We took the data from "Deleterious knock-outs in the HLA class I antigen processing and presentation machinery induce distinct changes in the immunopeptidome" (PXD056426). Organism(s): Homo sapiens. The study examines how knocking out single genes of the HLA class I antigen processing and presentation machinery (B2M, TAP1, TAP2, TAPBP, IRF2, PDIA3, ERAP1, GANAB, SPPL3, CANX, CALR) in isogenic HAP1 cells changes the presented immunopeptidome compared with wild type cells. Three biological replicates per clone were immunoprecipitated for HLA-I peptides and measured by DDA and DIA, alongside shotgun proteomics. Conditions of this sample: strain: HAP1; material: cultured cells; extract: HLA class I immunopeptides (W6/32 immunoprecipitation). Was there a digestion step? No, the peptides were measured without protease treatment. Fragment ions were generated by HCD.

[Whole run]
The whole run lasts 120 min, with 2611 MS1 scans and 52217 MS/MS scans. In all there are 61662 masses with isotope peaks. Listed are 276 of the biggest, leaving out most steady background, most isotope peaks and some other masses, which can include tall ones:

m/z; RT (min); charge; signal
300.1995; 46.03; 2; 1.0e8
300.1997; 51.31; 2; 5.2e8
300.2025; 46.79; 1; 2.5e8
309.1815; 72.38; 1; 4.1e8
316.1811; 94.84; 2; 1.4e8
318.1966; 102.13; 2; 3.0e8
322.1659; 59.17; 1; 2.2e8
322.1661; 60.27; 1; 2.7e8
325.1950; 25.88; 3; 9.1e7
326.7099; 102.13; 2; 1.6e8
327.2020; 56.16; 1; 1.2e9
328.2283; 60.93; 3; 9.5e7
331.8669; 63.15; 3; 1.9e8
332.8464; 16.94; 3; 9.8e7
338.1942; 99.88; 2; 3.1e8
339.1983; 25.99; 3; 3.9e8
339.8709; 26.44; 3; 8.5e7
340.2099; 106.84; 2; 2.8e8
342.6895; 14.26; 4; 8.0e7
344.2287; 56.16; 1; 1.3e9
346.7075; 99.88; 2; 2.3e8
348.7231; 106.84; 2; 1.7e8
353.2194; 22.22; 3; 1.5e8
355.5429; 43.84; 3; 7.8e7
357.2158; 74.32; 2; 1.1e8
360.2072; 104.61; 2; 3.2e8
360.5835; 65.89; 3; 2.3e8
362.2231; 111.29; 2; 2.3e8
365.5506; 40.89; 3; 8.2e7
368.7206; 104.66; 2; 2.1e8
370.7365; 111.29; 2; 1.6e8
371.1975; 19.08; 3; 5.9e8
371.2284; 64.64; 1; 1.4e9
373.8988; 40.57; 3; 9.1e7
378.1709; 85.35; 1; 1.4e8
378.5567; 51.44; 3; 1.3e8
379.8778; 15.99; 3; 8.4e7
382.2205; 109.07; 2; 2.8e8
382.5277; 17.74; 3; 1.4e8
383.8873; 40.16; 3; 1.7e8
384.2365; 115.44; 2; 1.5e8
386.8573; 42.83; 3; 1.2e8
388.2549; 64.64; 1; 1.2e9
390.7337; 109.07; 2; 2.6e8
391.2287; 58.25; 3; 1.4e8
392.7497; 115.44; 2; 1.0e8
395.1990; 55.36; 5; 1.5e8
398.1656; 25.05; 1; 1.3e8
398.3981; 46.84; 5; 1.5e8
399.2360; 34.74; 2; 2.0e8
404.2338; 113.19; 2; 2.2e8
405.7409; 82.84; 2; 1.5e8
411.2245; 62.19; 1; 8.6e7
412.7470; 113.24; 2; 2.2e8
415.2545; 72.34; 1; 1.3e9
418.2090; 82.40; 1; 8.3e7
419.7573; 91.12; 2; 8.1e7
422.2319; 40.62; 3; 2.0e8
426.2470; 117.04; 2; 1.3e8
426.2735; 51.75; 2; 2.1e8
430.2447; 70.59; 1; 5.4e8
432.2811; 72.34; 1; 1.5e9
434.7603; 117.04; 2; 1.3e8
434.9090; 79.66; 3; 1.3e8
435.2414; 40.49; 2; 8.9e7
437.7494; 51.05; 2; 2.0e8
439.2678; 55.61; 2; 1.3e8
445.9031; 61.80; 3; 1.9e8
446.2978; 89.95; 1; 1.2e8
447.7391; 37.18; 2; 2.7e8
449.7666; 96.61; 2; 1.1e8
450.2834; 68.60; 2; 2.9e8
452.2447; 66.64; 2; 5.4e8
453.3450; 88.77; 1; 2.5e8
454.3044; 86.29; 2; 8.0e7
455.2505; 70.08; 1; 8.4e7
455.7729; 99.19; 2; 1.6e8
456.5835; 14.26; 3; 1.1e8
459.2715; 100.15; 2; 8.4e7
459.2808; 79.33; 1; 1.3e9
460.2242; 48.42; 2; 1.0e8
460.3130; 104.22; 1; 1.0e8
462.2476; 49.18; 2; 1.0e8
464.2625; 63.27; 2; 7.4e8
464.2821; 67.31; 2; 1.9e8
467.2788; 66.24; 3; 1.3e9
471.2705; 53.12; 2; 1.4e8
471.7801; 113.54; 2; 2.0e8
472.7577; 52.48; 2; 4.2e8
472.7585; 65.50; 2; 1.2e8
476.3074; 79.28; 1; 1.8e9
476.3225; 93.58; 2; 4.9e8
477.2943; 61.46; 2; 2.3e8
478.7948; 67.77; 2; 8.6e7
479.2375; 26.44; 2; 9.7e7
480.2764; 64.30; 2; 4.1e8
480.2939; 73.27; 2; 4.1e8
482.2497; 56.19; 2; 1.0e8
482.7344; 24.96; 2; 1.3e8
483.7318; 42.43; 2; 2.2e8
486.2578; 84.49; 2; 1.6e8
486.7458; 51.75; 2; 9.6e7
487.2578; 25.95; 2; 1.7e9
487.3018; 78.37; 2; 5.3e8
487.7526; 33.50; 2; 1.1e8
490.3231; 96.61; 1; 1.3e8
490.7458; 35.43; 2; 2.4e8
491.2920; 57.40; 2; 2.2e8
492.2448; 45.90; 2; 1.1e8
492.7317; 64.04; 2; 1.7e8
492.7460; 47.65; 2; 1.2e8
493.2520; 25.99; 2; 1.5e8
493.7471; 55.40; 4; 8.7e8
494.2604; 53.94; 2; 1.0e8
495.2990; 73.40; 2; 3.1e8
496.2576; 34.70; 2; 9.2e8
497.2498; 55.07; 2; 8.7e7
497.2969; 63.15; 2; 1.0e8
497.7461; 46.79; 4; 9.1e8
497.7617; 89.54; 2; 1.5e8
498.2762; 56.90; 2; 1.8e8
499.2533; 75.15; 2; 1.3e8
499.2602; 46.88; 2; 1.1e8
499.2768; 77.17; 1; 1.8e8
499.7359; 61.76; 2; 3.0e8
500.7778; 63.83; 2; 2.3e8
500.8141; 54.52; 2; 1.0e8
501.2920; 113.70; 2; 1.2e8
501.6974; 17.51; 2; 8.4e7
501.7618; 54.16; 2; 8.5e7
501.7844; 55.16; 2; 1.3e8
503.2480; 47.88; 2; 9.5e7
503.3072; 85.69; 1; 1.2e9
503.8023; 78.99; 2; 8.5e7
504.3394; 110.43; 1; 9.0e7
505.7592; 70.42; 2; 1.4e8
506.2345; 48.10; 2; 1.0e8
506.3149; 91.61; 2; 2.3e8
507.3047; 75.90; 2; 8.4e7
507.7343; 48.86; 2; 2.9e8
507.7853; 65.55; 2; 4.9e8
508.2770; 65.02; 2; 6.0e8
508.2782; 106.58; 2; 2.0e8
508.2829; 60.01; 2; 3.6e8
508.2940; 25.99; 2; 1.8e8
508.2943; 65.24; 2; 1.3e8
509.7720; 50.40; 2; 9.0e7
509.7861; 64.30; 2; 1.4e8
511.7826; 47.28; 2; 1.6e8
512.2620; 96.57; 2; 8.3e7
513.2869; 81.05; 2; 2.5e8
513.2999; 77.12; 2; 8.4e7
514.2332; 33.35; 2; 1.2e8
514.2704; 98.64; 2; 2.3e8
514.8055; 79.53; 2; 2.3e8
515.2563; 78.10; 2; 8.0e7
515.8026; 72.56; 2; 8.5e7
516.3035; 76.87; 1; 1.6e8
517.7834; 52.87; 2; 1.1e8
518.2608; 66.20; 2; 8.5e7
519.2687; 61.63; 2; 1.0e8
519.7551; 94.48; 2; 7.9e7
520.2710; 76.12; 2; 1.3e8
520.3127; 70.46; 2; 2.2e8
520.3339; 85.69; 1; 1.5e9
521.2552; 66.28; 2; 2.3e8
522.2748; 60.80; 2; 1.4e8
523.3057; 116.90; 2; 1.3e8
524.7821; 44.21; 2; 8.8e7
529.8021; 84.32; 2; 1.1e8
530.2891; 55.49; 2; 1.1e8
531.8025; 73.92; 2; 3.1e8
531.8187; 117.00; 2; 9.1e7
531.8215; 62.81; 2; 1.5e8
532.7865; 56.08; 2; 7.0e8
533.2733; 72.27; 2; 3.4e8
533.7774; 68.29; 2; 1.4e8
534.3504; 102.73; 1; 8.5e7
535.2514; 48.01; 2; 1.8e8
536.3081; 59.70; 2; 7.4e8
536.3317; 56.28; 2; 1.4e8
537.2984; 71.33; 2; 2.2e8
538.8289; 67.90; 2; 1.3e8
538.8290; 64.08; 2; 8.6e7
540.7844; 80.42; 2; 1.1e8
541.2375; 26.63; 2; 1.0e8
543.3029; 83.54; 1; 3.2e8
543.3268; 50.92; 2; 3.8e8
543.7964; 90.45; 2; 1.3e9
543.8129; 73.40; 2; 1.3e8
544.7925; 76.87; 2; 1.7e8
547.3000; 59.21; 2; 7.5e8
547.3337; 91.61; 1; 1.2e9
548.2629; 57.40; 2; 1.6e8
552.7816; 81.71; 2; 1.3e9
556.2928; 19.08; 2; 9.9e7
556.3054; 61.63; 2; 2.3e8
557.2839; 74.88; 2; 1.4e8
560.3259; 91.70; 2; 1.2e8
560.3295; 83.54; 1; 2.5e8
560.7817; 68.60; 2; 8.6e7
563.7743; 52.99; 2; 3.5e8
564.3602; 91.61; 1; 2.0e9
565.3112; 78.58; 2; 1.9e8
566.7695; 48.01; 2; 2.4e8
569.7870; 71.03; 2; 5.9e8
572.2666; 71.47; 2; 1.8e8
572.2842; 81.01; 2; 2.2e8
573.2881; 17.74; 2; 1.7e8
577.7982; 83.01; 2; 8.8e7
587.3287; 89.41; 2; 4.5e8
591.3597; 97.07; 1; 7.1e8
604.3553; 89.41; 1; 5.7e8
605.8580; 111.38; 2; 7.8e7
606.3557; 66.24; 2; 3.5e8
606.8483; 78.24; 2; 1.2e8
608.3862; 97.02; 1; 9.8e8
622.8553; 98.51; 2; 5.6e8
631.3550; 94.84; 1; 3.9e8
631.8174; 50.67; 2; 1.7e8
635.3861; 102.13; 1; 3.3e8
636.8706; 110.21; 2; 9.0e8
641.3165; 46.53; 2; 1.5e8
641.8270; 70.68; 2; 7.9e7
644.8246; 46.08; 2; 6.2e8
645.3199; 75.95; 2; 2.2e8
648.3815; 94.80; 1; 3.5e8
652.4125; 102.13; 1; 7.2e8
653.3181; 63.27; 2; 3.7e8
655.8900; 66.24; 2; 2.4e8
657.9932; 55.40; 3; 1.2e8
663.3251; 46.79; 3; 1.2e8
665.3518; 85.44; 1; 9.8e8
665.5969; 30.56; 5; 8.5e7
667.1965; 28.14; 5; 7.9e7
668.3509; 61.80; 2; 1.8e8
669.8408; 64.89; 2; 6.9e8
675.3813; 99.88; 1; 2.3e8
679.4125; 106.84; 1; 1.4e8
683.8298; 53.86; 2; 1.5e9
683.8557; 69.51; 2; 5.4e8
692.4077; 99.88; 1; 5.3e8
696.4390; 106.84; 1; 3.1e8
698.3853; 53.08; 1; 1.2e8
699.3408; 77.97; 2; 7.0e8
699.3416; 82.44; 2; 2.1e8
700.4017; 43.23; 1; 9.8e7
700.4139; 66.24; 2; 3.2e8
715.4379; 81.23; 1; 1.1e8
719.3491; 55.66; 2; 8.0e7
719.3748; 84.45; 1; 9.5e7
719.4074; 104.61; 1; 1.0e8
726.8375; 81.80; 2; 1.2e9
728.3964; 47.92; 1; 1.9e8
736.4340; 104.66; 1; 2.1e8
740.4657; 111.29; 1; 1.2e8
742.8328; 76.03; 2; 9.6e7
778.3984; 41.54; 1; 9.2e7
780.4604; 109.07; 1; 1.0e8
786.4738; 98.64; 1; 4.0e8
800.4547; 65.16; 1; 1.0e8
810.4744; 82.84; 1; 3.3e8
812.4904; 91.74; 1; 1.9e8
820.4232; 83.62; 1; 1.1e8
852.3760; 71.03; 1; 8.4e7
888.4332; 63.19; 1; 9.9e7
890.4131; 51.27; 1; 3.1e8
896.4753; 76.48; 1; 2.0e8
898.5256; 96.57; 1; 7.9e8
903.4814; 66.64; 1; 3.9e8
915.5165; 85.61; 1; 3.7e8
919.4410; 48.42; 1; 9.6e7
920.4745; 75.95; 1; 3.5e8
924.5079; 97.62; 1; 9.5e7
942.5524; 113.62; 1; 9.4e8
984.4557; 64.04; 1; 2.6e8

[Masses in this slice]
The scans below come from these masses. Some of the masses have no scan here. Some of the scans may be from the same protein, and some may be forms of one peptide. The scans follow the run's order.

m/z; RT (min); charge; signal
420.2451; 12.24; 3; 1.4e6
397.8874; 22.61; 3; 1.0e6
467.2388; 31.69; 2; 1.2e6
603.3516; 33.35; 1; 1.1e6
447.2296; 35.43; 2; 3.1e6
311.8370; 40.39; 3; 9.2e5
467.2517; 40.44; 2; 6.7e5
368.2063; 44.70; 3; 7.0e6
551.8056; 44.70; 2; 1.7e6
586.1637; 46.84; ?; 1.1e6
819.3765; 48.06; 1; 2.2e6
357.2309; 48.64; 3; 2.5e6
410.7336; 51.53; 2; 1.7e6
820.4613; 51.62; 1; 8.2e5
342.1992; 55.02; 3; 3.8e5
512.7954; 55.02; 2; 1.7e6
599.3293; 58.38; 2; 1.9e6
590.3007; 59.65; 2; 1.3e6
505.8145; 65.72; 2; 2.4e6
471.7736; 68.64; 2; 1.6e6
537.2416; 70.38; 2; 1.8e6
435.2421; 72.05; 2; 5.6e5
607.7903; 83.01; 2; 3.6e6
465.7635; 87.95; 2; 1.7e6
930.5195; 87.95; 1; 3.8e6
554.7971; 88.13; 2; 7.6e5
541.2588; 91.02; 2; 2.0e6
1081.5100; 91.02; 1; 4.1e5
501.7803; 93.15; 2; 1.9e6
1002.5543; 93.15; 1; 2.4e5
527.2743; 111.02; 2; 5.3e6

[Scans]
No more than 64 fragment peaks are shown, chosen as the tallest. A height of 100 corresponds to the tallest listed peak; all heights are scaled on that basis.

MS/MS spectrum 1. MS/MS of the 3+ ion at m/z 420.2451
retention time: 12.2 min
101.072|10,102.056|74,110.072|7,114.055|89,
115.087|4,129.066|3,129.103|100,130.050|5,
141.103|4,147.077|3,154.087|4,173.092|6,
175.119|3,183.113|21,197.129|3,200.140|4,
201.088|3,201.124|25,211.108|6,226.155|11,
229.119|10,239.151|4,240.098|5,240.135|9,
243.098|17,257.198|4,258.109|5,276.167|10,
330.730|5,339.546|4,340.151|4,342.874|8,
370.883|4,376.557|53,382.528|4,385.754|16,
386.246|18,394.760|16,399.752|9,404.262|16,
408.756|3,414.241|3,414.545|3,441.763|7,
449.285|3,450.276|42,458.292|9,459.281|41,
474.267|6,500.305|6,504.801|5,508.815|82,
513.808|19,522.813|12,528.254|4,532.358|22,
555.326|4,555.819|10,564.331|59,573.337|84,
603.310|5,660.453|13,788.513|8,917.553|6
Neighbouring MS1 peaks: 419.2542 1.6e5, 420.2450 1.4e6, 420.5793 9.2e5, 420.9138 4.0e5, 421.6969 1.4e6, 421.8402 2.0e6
Marked peaks:
101.072  immonium Q
102.056  y1-H2O
114.055  b1
201.124  EV-CO internal
211.108  EV-H2O internal
229.119  EV internal
240.098  EQ-H2O internal
243.098  b2
257.198  KK internal
258.109  EQ internal
276.167  y2
330.730  y5^2
339.546  y8^3
385.754  y6-H2O^2
394.760  y6^2
404.262  y3
414.241  prec-H2O^3
450.276  y7-H2O^2
459.281  y7^2
500.305  y8-NH3^2
508.815  y8^2
532.358  y4
564.331  y9-H2O^2
573.337  y9^2
660.453  y5
788.513  y6
917.553  y7
Proposed peptides:
- (ac)-AEVEQKKKRT (secure, 99%)
Source protein: Small ribosomal subunit protein uS19 (RPS15, P62841)

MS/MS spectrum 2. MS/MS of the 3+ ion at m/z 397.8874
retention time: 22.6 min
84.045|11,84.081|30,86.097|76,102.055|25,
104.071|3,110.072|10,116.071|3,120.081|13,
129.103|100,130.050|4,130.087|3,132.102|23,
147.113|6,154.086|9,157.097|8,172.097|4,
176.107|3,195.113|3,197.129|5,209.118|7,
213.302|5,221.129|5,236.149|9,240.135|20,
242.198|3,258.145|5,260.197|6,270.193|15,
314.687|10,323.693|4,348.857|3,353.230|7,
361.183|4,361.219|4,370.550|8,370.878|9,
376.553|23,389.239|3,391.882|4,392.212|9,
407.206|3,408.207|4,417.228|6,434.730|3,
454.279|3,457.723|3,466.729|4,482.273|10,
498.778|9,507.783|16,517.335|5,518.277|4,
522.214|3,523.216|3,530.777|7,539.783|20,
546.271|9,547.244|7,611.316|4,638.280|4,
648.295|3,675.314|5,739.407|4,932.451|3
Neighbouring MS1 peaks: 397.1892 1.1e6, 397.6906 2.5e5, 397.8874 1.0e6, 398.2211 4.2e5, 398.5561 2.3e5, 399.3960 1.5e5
Marked peaks:
84.045  immonium E-H2O
84.081  immonium K-NH3
86.097  immonium L/I
102.055  immonium E
132.102  y1
209.118  b3^2
242.198  a2
260.197  y2
270.193  b2
314.687  y5-H2O^2
323.693  y5^2
353.230  b3-CH4SO
376.553  prec-CH4SO^3
389.239  y3
391.882  prec-H2O^3
392.212  prec-NH3^3
417.228  b3
457.723  b7-H2O^2
466.729  b7^2
482.273  b4-CH4SO
517.335  y4
518.277  y8^2
530.777  b8^2
546.271  b4
611.316  b5-CH4SO
675.314  b5
739.407  b6-CH4SO
932.451  b7
Proposed peptides:
- RLM(ox)EEKEKL (secure, 99%)
Source protein: Dehydrodolichyl diphosphate synthase complex subunit DHDDS (DHDDS, Q86SQ9)

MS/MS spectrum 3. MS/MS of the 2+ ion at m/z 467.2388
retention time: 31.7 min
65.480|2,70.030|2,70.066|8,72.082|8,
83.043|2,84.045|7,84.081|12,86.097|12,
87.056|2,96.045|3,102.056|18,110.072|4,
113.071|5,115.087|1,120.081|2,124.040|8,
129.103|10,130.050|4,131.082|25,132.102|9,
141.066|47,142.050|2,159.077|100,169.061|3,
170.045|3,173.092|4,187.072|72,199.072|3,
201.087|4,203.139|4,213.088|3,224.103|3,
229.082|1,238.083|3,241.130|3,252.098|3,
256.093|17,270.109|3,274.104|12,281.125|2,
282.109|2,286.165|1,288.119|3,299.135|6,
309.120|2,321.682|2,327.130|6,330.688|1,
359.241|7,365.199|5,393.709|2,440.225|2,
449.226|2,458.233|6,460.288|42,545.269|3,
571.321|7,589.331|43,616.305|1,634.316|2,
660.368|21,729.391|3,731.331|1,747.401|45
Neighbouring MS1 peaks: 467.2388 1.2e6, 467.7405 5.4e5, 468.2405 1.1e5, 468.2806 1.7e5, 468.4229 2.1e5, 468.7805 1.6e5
Marked peaks:
84.045  immonium E-H2O
86.097  immonium L/I
102.056  immonium E
132.102  y1
159.077  a2
169.061  b2-H2O
173.092  AE-CO internal
187.072  b2
201.087  AE internal
203.139  y2
256.093  b3-H2O
270.109  ESA-H2O internal
274.104  b3
286.165  y5-H2O^2
288.119  ESA internal
321.682  y6-H2O^2
327.130  b4-H2O
330.688  y6^2
359.241  y3
365.199  y7-H2O^2
458.233  prec-H2O^2
460.288  y4
571.321  y5-H2O
589.331  y5
660.368  y6
729.391  y7-H2O
731.331  b7
747.401  y7
Proposed peptides:
- GESAETRAL (secure, 99%)
Source protein: Tubulin-specific chaperone D (TBCD, Q9BTW9)

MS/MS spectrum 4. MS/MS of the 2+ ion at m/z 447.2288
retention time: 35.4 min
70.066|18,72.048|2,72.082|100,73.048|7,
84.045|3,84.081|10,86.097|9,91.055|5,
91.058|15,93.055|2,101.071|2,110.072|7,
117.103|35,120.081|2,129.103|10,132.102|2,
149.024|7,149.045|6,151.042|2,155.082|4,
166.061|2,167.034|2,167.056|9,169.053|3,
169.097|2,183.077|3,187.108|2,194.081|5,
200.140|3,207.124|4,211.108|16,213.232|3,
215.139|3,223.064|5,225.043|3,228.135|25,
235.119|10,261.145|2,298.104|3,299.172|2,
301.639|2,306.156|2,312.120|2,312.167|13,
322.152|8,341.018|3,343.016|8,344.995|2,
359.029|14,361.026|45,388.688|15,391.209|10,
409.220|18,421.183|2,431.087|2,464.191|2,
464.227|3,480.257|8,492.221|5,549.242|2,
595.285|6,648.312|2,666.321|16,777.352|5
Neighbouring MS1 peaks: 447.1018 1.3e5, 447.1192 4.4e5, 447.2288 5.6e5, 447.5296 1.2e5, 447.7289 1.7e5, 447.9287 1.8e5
Marked peaks:
70.066  immonium P
72.082  immonium V
84.045  immonium Q-NH3
101.071  immonium Q
110.072  immonium H
169.097  AP internal
200.140  a2
207.124  PH-CO internal
211.108  b2-NH3
228.135  b2
235.119  PH internal
299.172  b3
306.156  APH internal
312.167  y3
388.688  b8^2
391.209  y4-H2O
409.220  y4
421.183  DAPH internal
480.257  y5
595.285  y6
648.312  y7-H2O
666.321  y7
777.352  y8-NH3
Proposed peptides:
- VQADAPHGV (secure, 99%)
Source protein: Ubiquitin carboxyl-terminal hydrolase 7 (USP7, Q93009)

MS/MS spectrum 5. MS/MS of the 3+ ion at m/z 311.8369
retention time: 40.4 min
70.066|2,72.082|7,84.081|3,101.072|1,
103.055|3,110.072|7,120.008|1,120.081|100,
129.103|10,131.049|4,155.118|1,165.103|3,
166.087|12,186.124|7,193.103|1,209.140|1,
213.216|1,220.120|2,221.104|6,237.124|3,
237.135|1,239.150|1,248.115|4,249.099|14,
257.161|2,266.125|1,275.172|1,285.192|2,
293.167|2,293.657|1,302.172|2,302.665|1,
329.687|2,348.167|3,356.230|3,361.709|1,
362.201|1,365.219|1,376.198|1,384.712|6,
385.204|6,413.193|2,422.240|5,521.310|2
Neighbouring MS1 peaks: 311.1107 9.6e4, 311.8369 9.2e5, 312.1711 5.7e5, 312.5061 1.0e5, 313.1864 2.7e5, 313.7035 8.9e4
Marked peaks:
72.082  immonium V
84.081  immonium K-NH3
101.072  immonium Q
110.072  immonium H
120.081  immonium F
166.087  y1
186.124  GK internal
209.140  HV-CO internal
237.124  y2
237.135  HV internal
257.161  GKA internal
266.125  QH internal
285.192  VGK internal
329.687  y6^2
356.230  VGKA internal
365.219  y3
376.198  b7-NH3^2
384.712  b7^2
413.193  b3
422.240  y4
521.310  y5
Proposed peptides:
- FQHVGKAF (secure, 99%)
Source protein: Elongation factor 1-gamma (EEF1G, P26641)

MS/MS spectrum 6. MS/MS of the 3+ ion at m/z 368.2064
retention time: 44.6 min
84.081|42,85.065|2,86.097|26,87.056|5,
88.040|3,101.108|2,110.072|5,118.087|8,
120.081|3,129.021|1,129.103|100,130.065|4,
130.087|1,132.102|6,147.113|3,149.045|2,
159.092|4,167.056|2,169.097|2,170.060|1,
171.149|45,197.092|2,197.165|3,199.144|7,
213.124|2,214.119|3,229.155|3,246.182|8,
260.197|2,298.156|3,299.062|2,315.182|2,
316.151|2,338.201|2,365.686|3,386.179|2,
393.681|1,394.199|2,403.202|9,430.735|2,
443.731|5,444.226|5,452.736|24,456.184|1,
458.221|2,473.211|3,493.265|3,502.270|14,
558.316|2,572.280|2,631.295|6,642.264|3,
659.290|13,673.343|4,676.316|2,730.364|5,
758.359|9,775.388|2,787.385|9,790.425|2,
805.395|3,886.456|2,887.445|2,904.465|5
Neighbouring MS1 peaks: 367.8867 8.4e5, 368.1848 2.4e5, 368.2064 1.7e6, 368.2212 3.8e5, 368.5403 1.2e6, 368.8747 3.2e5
Marked peaks:
84.081  immonium K-NH3
87.056  immonium N
88.040  immonium D
101.108  immonium K
118.087  y1
159.092  immonium W
171.149  a2
199.144  b2
229.155  y2-NH3
246.182  y2
338.201  y5^2
386.179  NDR internal
443.731  y7-H2O^2
444.226  y7-NH3^2
452.736  y7^2
473.211  NDRS internal
493.265  b8^2
502.270  y8^2
558.316  RSWK internal
790.425  y6
886.456  y7-H2O
887.445  y7-NH3
904.465  y7
Proposed peptides:
- VVNDRSWKV (secure, 99%)
Source protein: Protein MIX23 (MIX23, Q4VC31)

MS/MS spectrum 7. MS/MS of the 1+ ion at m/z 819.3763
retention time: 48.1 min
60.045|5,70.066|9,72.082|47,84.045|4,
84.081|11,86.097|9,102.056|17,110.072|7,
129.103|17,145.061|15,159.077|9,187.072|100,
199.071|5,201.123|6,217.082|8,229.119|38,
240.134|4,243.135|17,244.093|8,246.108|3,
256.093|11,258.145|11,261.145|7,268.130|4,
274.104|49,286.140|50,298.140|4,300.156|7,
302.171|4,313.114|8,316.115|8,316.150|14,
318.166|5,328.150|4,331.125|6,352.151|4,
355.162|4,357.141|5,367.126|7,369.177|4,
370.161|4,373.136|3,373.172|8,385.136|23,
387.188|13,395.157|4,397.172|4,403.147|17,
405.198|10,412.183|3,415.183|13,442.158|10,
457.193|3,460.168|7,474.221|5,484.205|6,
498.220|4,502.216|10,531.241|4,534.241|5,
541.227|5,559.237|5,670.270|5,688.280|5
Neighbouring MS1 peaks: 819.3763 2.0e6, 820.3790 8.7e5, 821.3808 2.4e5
Marked peaks:
60.045  immonium S
72.082  immonium V
84.045  immonium E-H2O
86.097  immonium L/I
102.056  immonium E
145.061  SG internal
159.077  a2
187.072  b2
199.071  ES-H2O internal
201.123  EV-CO internal
217.082  ES internal
229.119  EV internal
243.135  y2-H2O
256.093  ESG-H2O internal
258.145  a3
261.145  y2
274.104  ESG internal
286.140  b3
298.140  VES-H2O internal
300.156  y3-H2O
316.150  VES internal
318.166  y3
373.172  VESG internal
387.188  y4-H2O
397.172  b4-H2O
403.147  ESGE internal
405.198  y4
415.183  b4
474.221  a5
484.205  b5-H2O
502.216  b5
531.241  a6
534.241  y5
541.227  b6-H2O
559.237  b6
670.270  b7-H2O
688.280  b7
Proposed peptides:
- GEVESGEL (secure, 99%)
Source protein: Protein LBH (LBH, Q53QV2)

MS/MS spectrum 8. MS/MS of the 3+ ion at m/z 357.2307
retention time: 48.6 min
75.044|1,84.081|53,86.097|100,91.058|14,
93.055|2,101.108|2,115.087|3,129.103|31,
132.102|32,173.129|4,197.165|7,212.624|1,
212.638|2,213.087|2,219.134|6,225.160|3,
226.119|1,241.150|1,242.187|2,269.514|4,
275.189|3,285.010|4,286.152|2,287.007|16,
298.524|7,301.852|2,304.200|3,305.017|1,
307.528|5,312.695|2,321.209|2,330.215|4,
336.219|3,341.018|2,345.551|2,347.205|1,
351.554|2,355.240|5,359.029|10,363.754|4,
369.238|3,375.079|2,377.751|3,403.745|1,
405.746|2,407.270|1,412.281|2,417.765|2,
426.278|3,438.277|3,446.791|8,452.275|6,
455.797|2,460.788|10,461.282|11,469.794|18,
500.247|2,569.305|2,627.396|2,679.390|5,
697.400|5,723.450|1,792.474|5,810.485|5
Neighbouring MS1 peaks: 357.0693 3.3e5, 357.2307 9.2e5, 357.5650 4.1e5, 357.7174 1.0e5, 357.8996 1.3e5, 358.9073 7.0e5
Marked peaks:
84.081  immonium K-NH3
86.097  immonium L/I
101.108  a1
132.102  y1
219.134  y2
225.160  b2-NH3
242.187  b2
312.695  b5-NH3^2
321.209  b5^2
351.554  prec-NH3^3
369.238  b6-NH3^2
377.751  b6^2
405.746  y7-H2O^2
417.765  b7-NH3^2
426.278  b7^2
460.788  b8-H2O^2
461.282  b8-NH3^2
469.794  b8^2
810.485  y7-H2O
Proposed peptides:
- KLKDRLPSI (secure, 99%)
Source protein: Protein LBH (LBH, Q53QV2)

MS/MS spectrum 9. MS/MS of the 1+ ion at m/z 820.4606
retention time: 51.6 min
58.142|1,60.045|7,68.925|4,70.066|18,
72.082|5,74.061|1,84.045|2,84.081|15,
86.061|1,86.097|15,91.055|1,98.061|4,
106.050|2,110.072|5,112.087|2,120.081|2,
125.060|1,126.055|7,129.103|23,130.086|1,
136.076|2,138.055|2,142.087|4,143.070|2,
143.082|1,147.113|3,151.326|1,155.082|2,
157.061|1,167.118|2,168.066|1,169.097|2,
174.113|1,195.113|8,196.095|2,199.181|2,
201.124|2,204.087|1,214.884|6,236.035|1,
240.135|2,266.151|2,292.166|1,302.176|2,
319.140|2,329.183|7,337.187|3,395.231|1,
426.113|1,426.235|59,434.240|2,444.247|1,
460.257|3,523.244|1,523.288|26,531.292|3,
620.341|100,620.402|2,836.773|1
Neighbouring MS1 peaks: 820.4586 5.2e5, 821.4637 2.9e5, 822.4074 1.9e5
Marked peaks:
70.066  immonium P
72.082  immonium V
74.061  a1
143.082  y2-H2O
167.118  PP-CO internal
169.097  PA internal
195.113  PP internal
201.124  b2
240.135  PAA internal
266.151  PPA internal
292.166  PPP internal
329.183  y4
337.187  PPAA internal
395.231  b4
426.235  y5
434.240  PPPAA internal
460.257  PPPPA internal
523.288  y6
531.292  PPPPAA internal
620.341  y7
Proposed peptides:
- TVPPPPAAA (probable, 95%)
Source protein: Probable ATP-dependent RNA helicase DHX37 (DHX37, Q8IY37)

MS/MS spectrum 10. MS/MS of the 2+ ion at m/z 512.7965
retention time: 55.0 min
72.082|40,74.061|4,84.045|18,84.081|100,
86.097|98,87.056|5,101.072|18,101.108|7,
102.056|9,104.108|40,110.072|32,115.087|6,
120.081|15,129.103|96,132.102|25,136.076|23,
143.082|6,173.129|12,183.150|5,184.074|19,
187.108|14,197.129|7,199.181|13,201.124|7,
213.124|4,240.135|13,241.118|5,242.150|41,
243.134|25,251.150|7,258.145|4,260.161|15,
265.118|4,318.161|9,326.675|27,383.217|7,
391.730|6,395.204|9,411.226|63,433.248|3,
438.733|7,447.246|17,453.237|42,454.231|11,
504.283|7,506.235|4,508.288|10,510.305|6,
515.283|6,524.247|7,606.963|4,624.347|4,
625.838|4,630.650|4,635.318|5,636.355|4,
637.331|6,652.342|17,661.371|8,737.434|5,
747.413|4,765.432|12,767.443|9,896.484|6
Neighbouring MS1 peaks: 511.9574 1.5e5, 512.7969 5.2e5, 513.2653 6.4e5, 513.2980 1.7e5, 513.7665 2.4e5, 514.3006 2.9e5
Marked peaks:
72.082  immonium V
84.045  immonium E-H2O
84.081  immonium K-NH3
86.097  immonium L/I
101.072  immonium Q
101.108  a1
102.056  immonium E
110.072  immonium H
132.102  y1
240.135  b2-H2O
241.118  b2-NH3
242.150  y2-H2O
243.134  y2-NH3
258.145  b2
260.161  y2
318.161  b6-NH3^2
326.675  b6^2
383.217  b7^2
395.204  ASVH internal
438.733  b8-NH3^2
447.246  b8^2
504.283  prec-NH3^2
510.305  y4
515.283  b5
624.347  a6
635.318  b6-NH3
652.342  b6
737.434  a7
747.413  b7-H2O
765.432  b7
767.443  y7
896.484  y8
Proposed peptides:
- KEASVHIQL (secure, 99%)
Source protein: Integrin alpha-4 (ITGA4, P13612)

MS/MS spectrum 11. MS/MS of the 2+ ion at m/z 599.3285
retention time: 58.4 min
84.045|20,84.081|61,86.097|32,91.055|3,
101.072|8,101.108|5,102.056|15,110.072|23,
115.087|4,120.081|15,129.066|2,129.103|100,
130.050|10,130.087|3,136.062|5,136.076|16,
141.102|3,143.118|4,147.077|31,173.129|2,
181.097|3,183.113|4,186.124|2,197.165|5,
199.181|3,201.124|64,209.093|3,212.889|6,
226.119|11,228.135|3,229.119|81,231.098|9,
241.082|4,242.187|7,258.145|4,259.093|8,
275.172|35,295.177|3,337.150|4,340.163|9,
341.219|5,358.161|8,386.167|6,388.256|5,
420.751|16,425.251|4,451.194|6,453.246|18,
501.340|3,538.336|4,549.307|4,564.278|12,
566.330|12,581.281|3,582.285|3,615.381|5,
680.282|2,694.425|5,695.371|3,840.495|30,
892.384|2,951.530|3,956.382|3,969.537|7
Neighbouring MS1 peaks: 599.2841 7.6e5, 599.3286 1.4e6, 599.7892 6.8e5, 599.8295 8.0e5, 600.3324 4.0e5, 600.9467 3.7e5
Marked peaks:
84.045  immonium E-H2O
84.081  immonium K-NH3
86.097  immonium L/I
101.072  immonium Q
101.108  immonium K
102.056  immonium E
129.066  y1-H2O
130.050  y1-NH3
147.077  y1
201.124  a2
226.119  PQ internal
228.135  NL internal
229.119  b2
231.098  EE-CO internal
241.082  EE-H2O internal
242.187  IK internal
258.145  y2-NH3
259.093  EE internal
275.172  y2
340.163  PQN internal
341.219  NLI internal
358.161  b3
388.256  y3
420.751  y7^2
453.246  PQNL internal
501.340  y4
566.330  PQNLI internal
615.381  y5
694.425  PQNLIK internal
840.495  y7
951.530  y8-H2O
969.537  y8
Proposed peptides:
- VEEPQNLIKQ (secure, 99%)
Source protein: Albumin (ALB, P02768)

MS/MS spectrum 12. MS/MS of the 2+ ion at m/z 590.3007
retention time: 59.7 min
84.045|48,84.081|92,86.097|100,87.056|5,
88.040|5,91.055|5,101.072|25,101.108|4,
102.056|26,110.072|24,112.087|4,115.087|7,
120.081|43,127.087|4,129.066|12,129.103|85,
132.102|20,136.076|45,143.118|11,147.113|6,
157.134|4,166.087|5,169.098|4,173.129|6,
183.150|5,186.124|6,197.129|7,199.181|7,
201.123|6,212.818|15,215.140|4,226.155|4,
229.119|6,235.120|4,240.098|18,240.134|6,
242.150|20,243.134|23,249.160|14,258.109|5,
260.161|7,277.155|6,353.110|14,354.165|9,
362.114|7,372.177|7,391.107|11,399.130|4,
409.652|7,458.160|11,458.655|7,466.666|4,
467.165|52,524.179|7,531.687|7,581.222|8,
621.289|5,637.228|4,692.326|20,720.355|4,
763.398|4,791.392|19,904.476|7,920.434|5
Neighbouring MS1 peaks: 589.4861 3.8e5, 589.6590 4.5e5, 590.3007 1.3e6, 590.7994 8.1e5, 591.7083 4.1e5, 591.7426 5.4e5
Marked peaks:
84.045  immonium E-H2O
84.081  immonium K-NH3
86.097  immonium L/I
101.072  immonium Q
101.108  a1
102.056  immonium E
132.102  y1
136.076  immonium Y
240.134  b2-H2O
242.150  y2-H2O
243.134  y2-NH3
260.161  y2
372.177  y3-NH3
621.289  b5
692.326  b6
763.398  a7
791.392  b7
920.434  b8
Proposed peptides:
- KEYEAAVEQL (secure, 99%)
Source protein: ATPase family AAA domain-containing protein 3A (ATAD3A, Q9NVI7) (or a close relative)

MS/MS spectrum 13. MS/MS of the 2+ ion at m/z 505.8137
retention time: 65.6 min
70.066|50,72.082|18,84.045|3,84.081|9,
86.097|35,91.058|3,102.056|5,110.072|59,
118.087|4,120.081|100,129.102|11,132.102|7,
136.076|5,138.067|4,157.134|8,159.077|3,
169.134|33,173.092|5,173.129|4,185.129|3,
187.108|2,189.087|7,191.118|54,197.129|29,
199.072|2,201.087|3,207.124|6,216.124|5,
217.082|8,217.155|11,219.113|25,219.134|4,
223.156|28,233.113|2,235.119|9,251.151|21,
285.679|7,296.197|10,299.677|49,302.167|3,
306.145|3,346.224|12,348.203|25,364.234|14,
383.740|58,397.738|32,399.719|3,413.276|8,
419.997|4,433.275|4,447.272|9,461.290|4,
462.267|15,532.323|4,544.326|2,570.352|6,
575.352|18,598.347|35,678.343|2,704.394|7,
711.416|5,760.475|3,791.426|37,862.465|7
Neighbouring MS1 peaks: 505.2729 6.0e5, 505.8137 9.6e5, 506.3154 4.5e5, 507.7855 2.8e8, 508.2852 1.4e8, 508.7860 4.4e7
Marked peaks:
70.066  immonium P
72.082  immonium V
86.097  immonium L/I
110.072  immonium H
118.087  y1
169.134  PV-CO internal
197.129  PV internal
207.124  PH-CO internal
217.155  y2
223.156  a2
235.119  PH internal
251.151  b2
296.197  PVV internal
299.677  b5^2
346.224  b3-H2O
348.203  b6^2
364.234  b3
397.738  b7^2
413.276  y4
447.272  b8^2
461.290  b4
570.352  a5
598.347  b5
760.475  y7
Proposed peptides:
- HILPHPVVV (secure, 99%)
Source protein: Nucleolar pre-ribosomal-associated protein 1 (URB1, O60287)

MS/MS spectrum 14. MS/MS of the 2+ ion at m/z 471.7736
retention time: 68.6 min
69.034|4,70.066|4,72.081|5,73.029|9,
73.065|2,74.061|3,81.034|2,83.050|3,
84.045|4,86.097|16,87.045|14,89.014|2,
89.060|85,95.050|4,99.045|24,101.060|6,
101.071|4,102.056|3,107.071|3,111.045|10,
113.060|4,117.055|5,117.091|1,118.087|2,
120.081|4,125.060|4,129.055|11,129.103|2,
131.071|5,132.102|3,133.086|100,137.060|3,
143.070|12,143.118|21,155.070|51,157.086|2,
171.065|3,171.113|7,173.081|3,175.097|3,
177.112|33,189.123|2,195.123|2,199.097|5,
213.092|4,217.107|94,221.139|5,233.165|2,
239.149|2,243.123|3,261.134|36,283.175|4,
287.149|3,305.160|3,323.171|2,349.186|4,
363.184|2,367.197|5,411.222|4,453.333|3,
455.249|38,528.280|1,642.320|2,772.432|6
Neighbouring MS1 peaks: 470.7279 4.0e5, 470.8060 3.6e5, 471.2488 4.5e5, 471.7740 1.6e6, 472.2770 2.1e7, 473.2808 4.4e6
Marked peaks:
72.081  immonium V
86.097  immonium L/I
120.081  immonium F
132.102  y1
143.118  a2
171.113  b2
189.123  y2
772.432  y7
Proposed peptides:
- GLIFVHSGI (uncertain, 45%)
- GLAERLNGL (outside chance, 10%)

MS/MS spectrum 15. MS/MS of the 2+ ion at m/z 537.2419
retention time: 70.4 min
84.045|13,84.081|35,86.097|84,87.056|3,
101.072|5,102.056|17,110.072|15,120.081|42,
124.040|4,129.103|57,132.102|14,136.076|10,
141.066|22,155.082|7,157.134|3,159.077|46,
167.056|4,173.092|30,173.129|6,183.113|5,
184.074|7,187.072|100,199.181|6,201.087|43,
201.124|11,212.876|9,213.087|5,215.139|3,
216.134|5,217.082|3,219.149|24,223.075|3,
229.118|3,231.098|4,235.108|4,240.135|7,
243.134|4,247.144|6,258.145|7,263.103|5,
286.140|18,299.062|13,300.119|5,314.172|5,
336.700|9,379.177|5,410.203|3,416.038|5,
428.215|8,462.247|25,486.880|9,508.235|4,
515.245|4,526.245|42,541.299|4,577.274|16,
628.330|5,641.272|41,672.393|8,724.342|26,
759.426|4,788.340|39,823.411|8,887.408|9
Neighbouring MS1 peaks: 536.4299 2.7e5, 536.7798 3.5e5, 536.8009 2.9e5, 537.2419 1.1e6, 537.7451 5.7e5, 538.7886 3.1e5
Marked peaks:
84.045  immonium E-H2O
102.056  immonium E
120.081  immonium F
159.077  a2
187.072  b2
223.075  y2
258.145  a3
286.140  b3
379.177  y3
462.247  y4-CH4SO
508.235  y4-H2O
526.245  y4
577.274  y5-CH4SO
641.272  y5
724.342  y6-CH4SO
788.340  y6
823.411  y7-CH4SO
887.408  y7
Proposed peptides:
- GEVFDFRGM(ox) (secure, 99%)
Source protein: Nck-associated protein 1 (NCKAP1, Q9Y2A7)

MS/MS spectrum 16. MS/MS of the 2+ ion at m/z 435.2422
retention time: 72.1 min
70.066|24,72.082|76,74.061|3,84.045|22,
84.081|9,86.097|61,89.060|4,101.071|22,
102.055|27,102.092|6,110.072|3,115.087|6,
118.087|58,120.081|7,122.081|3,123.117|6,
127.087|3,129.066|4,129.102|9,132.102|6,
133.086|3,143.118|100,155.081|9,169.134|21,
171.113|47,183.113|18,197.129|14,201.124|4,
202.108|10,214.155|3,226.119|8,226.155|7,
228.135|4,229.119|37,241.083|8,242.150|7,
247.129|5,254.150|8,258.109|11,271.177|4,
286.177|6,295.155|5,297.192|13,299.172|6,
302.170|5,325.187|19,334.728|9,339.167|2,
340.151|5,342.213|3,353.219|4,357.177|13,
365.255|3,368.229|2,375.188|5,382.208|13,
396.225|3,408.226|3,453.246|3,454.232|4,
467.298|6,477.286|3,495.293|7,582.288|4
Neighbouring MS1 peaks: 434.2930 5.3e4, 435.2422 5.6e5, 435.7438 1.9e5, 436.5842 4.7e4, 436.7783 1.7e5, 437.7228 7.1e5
Marked peaks:
70.066  immonium P
72.082  immonium V
84.045  immonium E-H2O
86.097  immonium L/I
101.071  immonium Q
102.055  immonium E
118.087  y1
127.087  GP-CO internal
129.066  AG internal
143.118  a2
155.081  GP internal
169.134  PV-CO internal
171.113  b2
197.129  PV internal
214.155  a3
226.119  AGP internal
228.135  VQ internal
229.119  y2-H2O
242.150  b3
247.129  y2
254.150  GPV internal
258.109  QE internal
271.177  a4
299.172  b4
325.187  PVQ internal
357.177  y3-H2O
368.229  a5
375.188  y3
382.208  GPVQ internal
396.225  b5
454.232  PVQE internal
467.298  a6
477.286  b6-H2O
495.293  b6
Proposed peptides:
- GLAGPVQEV (secure, 99%)
Source protein: Nucleolar pre-ribosomal-associated protein 1 (URB1, O60287)

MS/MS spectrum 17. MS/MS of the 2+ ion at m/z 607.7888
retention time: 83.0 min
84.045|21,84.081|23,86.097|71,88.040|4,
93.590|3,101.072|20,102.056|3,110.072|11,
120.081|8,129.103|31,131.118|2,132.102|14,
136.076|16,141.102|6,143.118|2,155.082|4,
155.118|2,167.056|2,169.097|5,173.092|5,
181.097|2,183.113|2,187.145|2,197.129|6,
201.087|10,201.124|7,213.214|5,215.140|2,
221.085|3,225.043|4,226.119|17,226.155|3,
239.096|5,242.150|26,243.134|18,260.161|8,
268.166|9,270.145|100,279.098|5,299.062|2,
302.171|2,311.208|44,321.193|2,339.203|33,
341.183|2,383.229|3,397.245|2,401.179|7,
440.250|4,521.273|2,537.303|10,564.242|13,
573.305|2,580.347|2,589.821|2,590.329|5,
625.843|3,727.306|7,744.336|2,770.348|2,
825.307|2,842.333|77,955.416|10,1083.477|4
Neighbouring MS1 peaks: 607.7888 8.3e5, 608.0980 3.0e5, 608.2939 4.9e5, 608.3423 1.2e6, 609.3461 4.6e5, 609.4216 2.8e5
Marked peaks:
84.045  immonium E-H2O
86.097  immonium L/I
88.040  immonium D
101.072  immonium Q
102.056  immonium E
132.102  y1
136.076  immonium Y
242.150  y2-H2O
243.134  y2-NH3
260.161  y2
401.179  b3
564.242  b4
727.306  b5
825.307  b6-NH3
842.333  b6
955.416  b7
1083.477  b8
Proposed peptides:
- REDYYDIQL (secure, 99%)
Source protein: Ubiquitin carboxyl-terminal hydrolase 7 (USP7, Q93009)

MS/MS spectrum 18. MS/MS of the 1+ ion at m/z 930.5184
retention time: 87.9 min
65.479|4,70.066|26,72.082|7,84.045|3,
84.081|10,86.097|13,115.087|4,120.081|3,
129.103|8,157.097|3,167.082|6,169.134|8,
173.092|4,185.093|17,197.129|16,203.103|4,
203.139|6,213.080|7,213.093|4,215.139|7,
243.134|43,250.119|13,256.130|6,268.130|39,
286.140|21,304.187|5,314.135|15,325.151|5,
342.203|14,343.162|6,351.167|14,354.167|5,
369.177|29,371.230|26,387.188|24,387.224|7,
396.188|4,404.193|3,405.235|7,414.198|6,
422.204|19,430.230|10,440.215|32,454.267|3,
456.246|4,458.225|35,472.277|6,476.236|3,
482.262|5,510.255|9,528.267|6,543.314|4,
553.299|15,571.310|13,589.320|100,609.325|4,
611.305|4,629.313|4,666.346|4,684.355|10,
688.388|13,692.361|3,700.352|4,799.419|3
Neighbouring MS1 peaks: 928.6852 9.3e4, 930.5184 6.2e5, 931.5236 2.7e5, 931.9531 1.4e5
Marked peaks:
70.066  immonium P
72.082  immonium V
84.045  immonium E-H2O
86.097  immonium L/I
203.139  y2
215.139  a2
243.134  b2
268.130  PST-H2O internal
286.140  PST internal
304.187  y3
342.203  b3
387.188  PSTT internal
387.224  y4-H2O
405.235  y4
458.225  PSTTA internal
571.310  y6-H2O
589.320  y6
609.325  b6-H2O
688.388  y7
799.419  b8
Proposed peptides:
- LEVPSTTAL (secure, 99%)
Source protein: Protein SON (SON, P18583)

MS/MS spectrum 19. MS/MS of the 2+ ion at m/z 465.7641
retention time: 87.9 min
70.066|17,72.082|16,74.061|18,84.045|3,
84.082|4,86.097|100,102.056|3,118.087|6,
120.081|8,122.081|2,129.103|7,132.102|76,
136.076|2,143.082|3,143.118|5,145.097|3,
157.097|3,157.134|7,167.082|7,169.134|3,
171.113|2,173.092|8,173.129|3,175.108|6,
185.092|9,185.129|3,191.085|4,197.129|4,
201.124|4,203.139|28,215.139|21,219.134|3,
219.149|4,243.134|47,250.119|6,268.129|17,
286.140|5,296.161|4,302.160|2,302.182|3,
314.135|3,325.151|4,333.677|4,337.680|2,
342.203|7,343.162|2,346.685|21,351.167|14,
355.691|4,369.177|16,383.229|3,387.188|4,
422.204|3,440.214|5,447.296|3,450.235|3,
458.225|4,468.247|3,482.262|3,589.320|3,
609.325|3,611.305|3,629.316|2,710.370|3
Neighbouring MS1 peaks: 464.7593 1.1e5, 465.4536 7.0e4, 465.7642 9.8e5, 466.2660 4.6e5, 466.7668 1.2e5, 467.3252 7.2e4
The same neutral mass as scan 18, in a different charge state and at about the same time. Recurring here: that scan's b2, b3, y2 and y6.
Marked peaks:
70.066  immonium P
72.082  immonium V
74.061  immonium T
84.045  immonium E-H2O
86.097  immonium L/I
102.056  immonium E
132.102  y1
145.097  TA-CO internal
157.097  PS-CO internal
167.082  PS-H2O internal
169.134  VP-CO internal
173.092  TA internal
185.092  PS internal
185.129  y2-H2O
197.129  VP internal
203.139  y2
215.139  a2
243.134  b2
268.129  PST-H2O internal
286.140  PST internal
342.203  b3
387.188  PSTT internal
458.225  PSTTA internal
589.320  y6
609.325  b6-H2O
710.370  b7-H2O
Proposed peptides:
- LEVPSTTAL (probable, 95%)
Source protein: Protein SON (SON, P18583)

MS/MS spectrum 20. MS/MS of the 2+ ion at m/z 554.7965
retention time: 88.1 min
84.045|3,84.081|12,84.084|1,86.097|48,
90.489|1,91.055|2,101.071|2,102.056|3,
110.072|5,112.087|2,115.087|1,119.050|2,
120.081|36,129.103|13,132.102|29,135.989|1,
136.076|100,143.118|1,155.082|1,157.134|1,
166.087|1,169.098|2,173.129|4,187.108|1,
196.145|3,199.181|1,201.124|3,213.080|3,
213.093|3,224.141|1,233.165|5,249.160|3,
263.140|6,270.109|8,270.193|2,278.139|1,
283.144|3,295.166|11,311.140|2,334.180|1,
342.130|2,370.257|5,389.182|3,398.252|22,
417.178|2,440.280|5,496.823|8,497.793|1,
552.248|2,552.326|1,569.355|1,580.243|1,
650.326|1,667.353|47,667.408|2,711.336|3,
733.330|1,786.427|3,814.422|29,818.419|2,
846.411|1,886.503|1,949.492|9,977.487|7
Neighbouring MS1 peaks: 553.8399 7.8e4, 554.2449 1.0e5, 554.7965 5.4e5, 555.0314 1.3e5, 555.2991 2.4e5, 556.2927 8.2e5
Marked peaks:
84.045  immonium Q-NH3
86.097  immonium L/I
101.071  immonium Q
112.087  immonium R-NH3
120.081  immonium F
132.102  y1
136.076  immonium Y
155.082  PG internal
270.109  PGD internal
270.193  b2
283.144  FY-CO internal
295.166  y2
311.140  FY internal
334.180  b6^2
370.257  a3
398.252  b3
417.178  PGDF internal
552.326  b5
580.243  PGDFY internal
650.326  b6-NH3
667.353  b6
711.336  y6
786.427  a7
814.422  b7
949.492  a8
977.487  b8
Proposed peptides:
- RLQPGDFYL (secure, 99%)
Source protein: Pleckstrin homology domain-containing family G member 4B (PLEKHG4B, Q96PX9)

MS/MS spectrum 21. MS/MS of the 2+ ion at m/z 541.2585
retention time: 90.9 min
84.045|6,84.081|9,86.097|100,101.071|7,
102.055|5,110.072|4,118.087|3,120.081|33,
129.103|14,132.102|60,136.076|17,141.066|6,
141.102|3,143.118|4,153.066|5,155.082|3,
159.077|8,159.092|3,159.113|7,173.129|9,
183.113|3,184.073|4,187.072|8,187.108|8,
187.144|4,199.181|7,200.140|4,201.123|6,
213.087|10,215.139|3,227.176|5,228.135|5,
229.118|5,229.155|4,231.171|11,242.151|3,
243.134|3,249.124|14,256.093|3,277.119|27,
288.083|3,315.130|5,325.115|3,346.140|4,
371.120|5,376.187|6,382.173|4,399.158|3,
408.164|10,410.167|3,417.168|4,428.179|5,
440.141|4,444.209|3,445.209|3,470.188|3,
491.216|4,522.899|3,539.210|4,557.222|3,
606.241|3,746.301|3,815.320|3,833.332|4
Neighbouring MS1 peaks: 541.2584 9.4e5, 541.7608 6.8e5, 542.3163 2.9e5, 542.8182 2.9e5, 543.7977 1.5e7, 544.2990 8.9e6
Marked peaks:
84.045  immonium E-H2O
86.097  immonium L/I
102.055  immonium E
120.081  immonium F
132.102  y1
141.066  GT-H2O internal
159.077  GT internal
159.113  SV-CO internal
187.108  SV internal
201.123  EV-CO internal
229.118  EV internal
231.171  y2
249.124  a2
277.119  b2
288.083  DDG internal
376.187  b3
491.216  b4
606.241  b5
746.301  b7-H2O
833.332  b8-H2O
Proposed peptides:
- FEVDDGTSVL (secure, 99%)
Source protein: DNA replication complex GINS protein PSF1 (GINS1, Q14691)

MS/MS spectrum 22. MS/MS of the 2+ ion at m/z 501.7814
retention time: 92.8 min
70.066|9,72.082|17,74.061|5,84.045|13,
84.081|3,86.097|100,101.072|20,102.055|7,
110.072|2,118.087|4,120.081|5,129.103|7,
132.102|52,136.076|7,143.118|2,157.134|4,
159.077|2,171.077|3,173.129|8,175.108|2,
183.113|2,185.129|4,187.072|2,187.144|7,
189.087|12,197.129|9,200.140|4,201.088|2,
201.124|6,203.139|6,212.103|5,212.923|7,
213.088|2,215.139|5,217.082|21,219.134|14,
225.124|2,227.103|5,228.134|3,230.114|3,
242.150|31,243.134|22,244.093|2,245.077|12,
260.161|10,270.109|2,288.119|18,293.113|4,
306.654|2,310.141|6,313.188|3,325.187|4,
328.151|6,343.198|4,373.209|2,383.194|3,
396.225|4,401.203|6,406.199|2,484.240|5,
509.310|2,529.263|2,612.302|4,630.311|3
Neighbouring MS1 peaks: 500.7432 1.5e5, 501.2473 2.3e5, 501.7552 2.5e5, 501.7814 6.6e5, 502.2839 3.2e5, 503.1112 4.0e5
Marked peaks:
74.061  immonium T
84.045  immonium E-H2O
86.097  immonium L/I
101.072  immonium Q
102.055  immonium E
132.102  y1
157.134  AL-CO internal
185.129  AL internal
187.144  TI-CO internal
189.087  a2
197.129  TI-H2O internal
201.088  EA internal
212.103  QT-H2O internal
215.139  TI internal
217.082  b2
230.114  QT internal
242.150  y2-H2O
243.134  y2-NH3
260.161  y2
270.109  b3-H2O
288.119  b3
313.188  ALQ internal
325.187  LQT-H2O internal
343.198  LQT internal
373.209  a4
383.194  b4-H2O
401.203  b4
529.263  b5
612.302  b6-H2O
630.311  b6
Proposed peptides:
- SEALQTIQL (secure, 99%)
Source protein: Dystonin (DST, Q03001)

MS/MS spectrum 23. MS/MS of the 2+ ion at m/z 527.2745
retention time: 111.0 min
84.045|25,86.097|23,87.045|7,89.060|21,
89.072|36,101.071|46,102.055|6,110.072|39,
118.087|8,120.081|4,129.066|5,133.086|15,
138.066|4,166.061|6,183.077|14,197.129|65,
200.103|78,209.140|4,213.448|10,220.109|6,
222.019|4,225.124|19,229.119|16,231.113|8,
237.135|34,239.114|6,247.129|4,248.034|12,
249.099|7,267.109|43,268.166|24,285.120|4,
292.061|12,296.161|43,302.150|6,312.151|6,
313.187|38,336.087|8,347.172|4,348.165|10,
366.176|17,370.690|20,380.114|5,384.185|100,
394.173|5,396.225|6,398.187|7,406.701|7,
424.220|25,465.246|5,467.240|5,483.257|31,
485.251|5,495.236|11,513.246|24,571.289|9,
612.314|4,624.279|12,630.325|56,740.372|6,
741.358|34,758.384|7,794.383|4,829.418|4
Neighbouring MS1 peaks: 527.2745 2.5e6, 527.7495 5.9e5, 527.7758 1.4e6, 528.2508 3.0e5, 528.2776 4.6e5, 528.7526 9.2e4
Marked peaks:
84.045  a1
86.097  immonium L/I
101.071  immonium Q
102.055  immonium E
110.072  immonium H
118.087  y1
120.081  immonium F
197.129  a2
200.103  AQ internal
209.140  VH-CO internal
225.124  b2
229.119  y2-H2O
237.135  VH internal
239.114  HE-CO internal
247.129  y2
249.099  HE-H2O internal
267.109  HE internal
268.166  a3
296.161  b3
313.187  LAQ internal
347.172  AQF internal
366.176  y3-H2O
370.690  y6-H2O^2
384.185  y3
396.225  a4
406.701  y7-NH3^2
424.220  b4
465.246  y4-H2O
483.257  y4
513.246  FVHE internal
571.289  b5
612.314  y5-H2O
630.325  y5
740.372  y6-H2O
741.358  y6-NH3
758.384  y6
829.418  y7
Proposed peptides:
- (pyro)-QLAQFVHEV (secure, 99%)
Source protein: Putative ATP-dependent DNA helicase DDX11-like protein 8 (DDX11L8, A8MPP1) (or a close relative)

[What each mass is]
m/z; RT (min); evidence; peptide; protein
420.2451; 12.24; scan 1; (ac)-AEVEQKKKRT; RPS15
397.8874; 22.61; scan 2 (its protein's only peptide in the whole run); RLM(ox)EEKEKL; DHDDS (rests on one peptide)
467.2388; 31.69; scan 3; GESAETRAL; TBCD
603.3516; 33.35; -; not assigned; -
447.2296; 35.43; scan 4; VQADAPHGV; USP7
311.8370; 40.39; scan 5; FQHVGKAF; EEF1G
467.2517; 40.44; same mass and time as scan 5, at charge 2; FQHVGKAF; EEF1G
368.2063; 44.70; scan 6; VVNDRSWKV; MIX23
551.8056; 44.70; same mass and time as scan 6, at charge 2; VVNDRSWKV; MIX23
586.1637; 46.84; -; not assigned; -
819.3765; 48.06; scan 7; GEVESGEL; LBH
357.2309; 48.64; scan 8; KLKDRLPSI; LBH
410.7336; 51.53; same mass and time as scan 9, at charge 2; TVPPPPAAA; DHX37
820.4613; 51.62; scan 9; TVPPPPAAA; DHX37
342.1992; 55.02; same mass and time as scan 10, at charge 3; KEASVHIQL; ITGA4
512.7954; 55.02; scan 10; KEASVHIQL; ITGA4
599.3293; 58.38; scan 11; VEEPQNLIKQ; ALB
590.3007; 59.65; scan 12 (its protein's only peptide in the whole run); KEYEAAVEQL; ATAD3A (or a close relative) (rests on one peptide)
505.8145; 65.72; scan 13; HILPHPVVV; URB1
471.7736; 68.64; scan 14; GLIFVHSGI (only a guess); -
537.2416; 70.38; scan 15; GEVFDFRGM(ox); NCKAP1
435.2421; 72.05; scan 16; GLAGPVQEV; URB1
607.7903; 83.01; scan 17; REDYYDIQL; USP7
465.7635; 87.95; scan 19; LEVPSTTAL; SON
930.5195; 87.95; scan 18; LEVPSTTAL; SON
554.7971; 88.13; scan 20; RLQPGDFYL; PLEKHG4B
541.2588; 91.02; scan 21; FEVDDGTSVL; GINS1
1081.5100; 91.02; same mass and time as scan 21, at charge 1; FEVDDGTSVL; GINS1
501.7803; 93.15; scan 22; SEALQTIQL; DST
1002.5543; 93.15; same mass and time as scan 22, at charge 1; SEALQTIQL; DST
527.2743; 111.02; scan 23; (pyro)-QLAQFVHEV; DDX11L8 (or a close relative)

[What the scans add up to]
- Scans 4 and 17: 2 peptides of Ubiquitin carboxyl-terminal hydrolase 7 (USP7, Q93009). These scans cover residues 195-203 and 344-352 of its 1102 residues.
- Scans 7 and 8: 2 peptides of Protein LBH (LBH, Q53QV2). These scans cover residues 56-64 and 71-78 of its 105 residues.
- Scans 13 and 16: 2 peptides of Nucleolar pre-ribosomal-associated protein 1 (URB1, O60287). These scans cover residues 2128-2136 and 2161-2169 of its 2271 residues.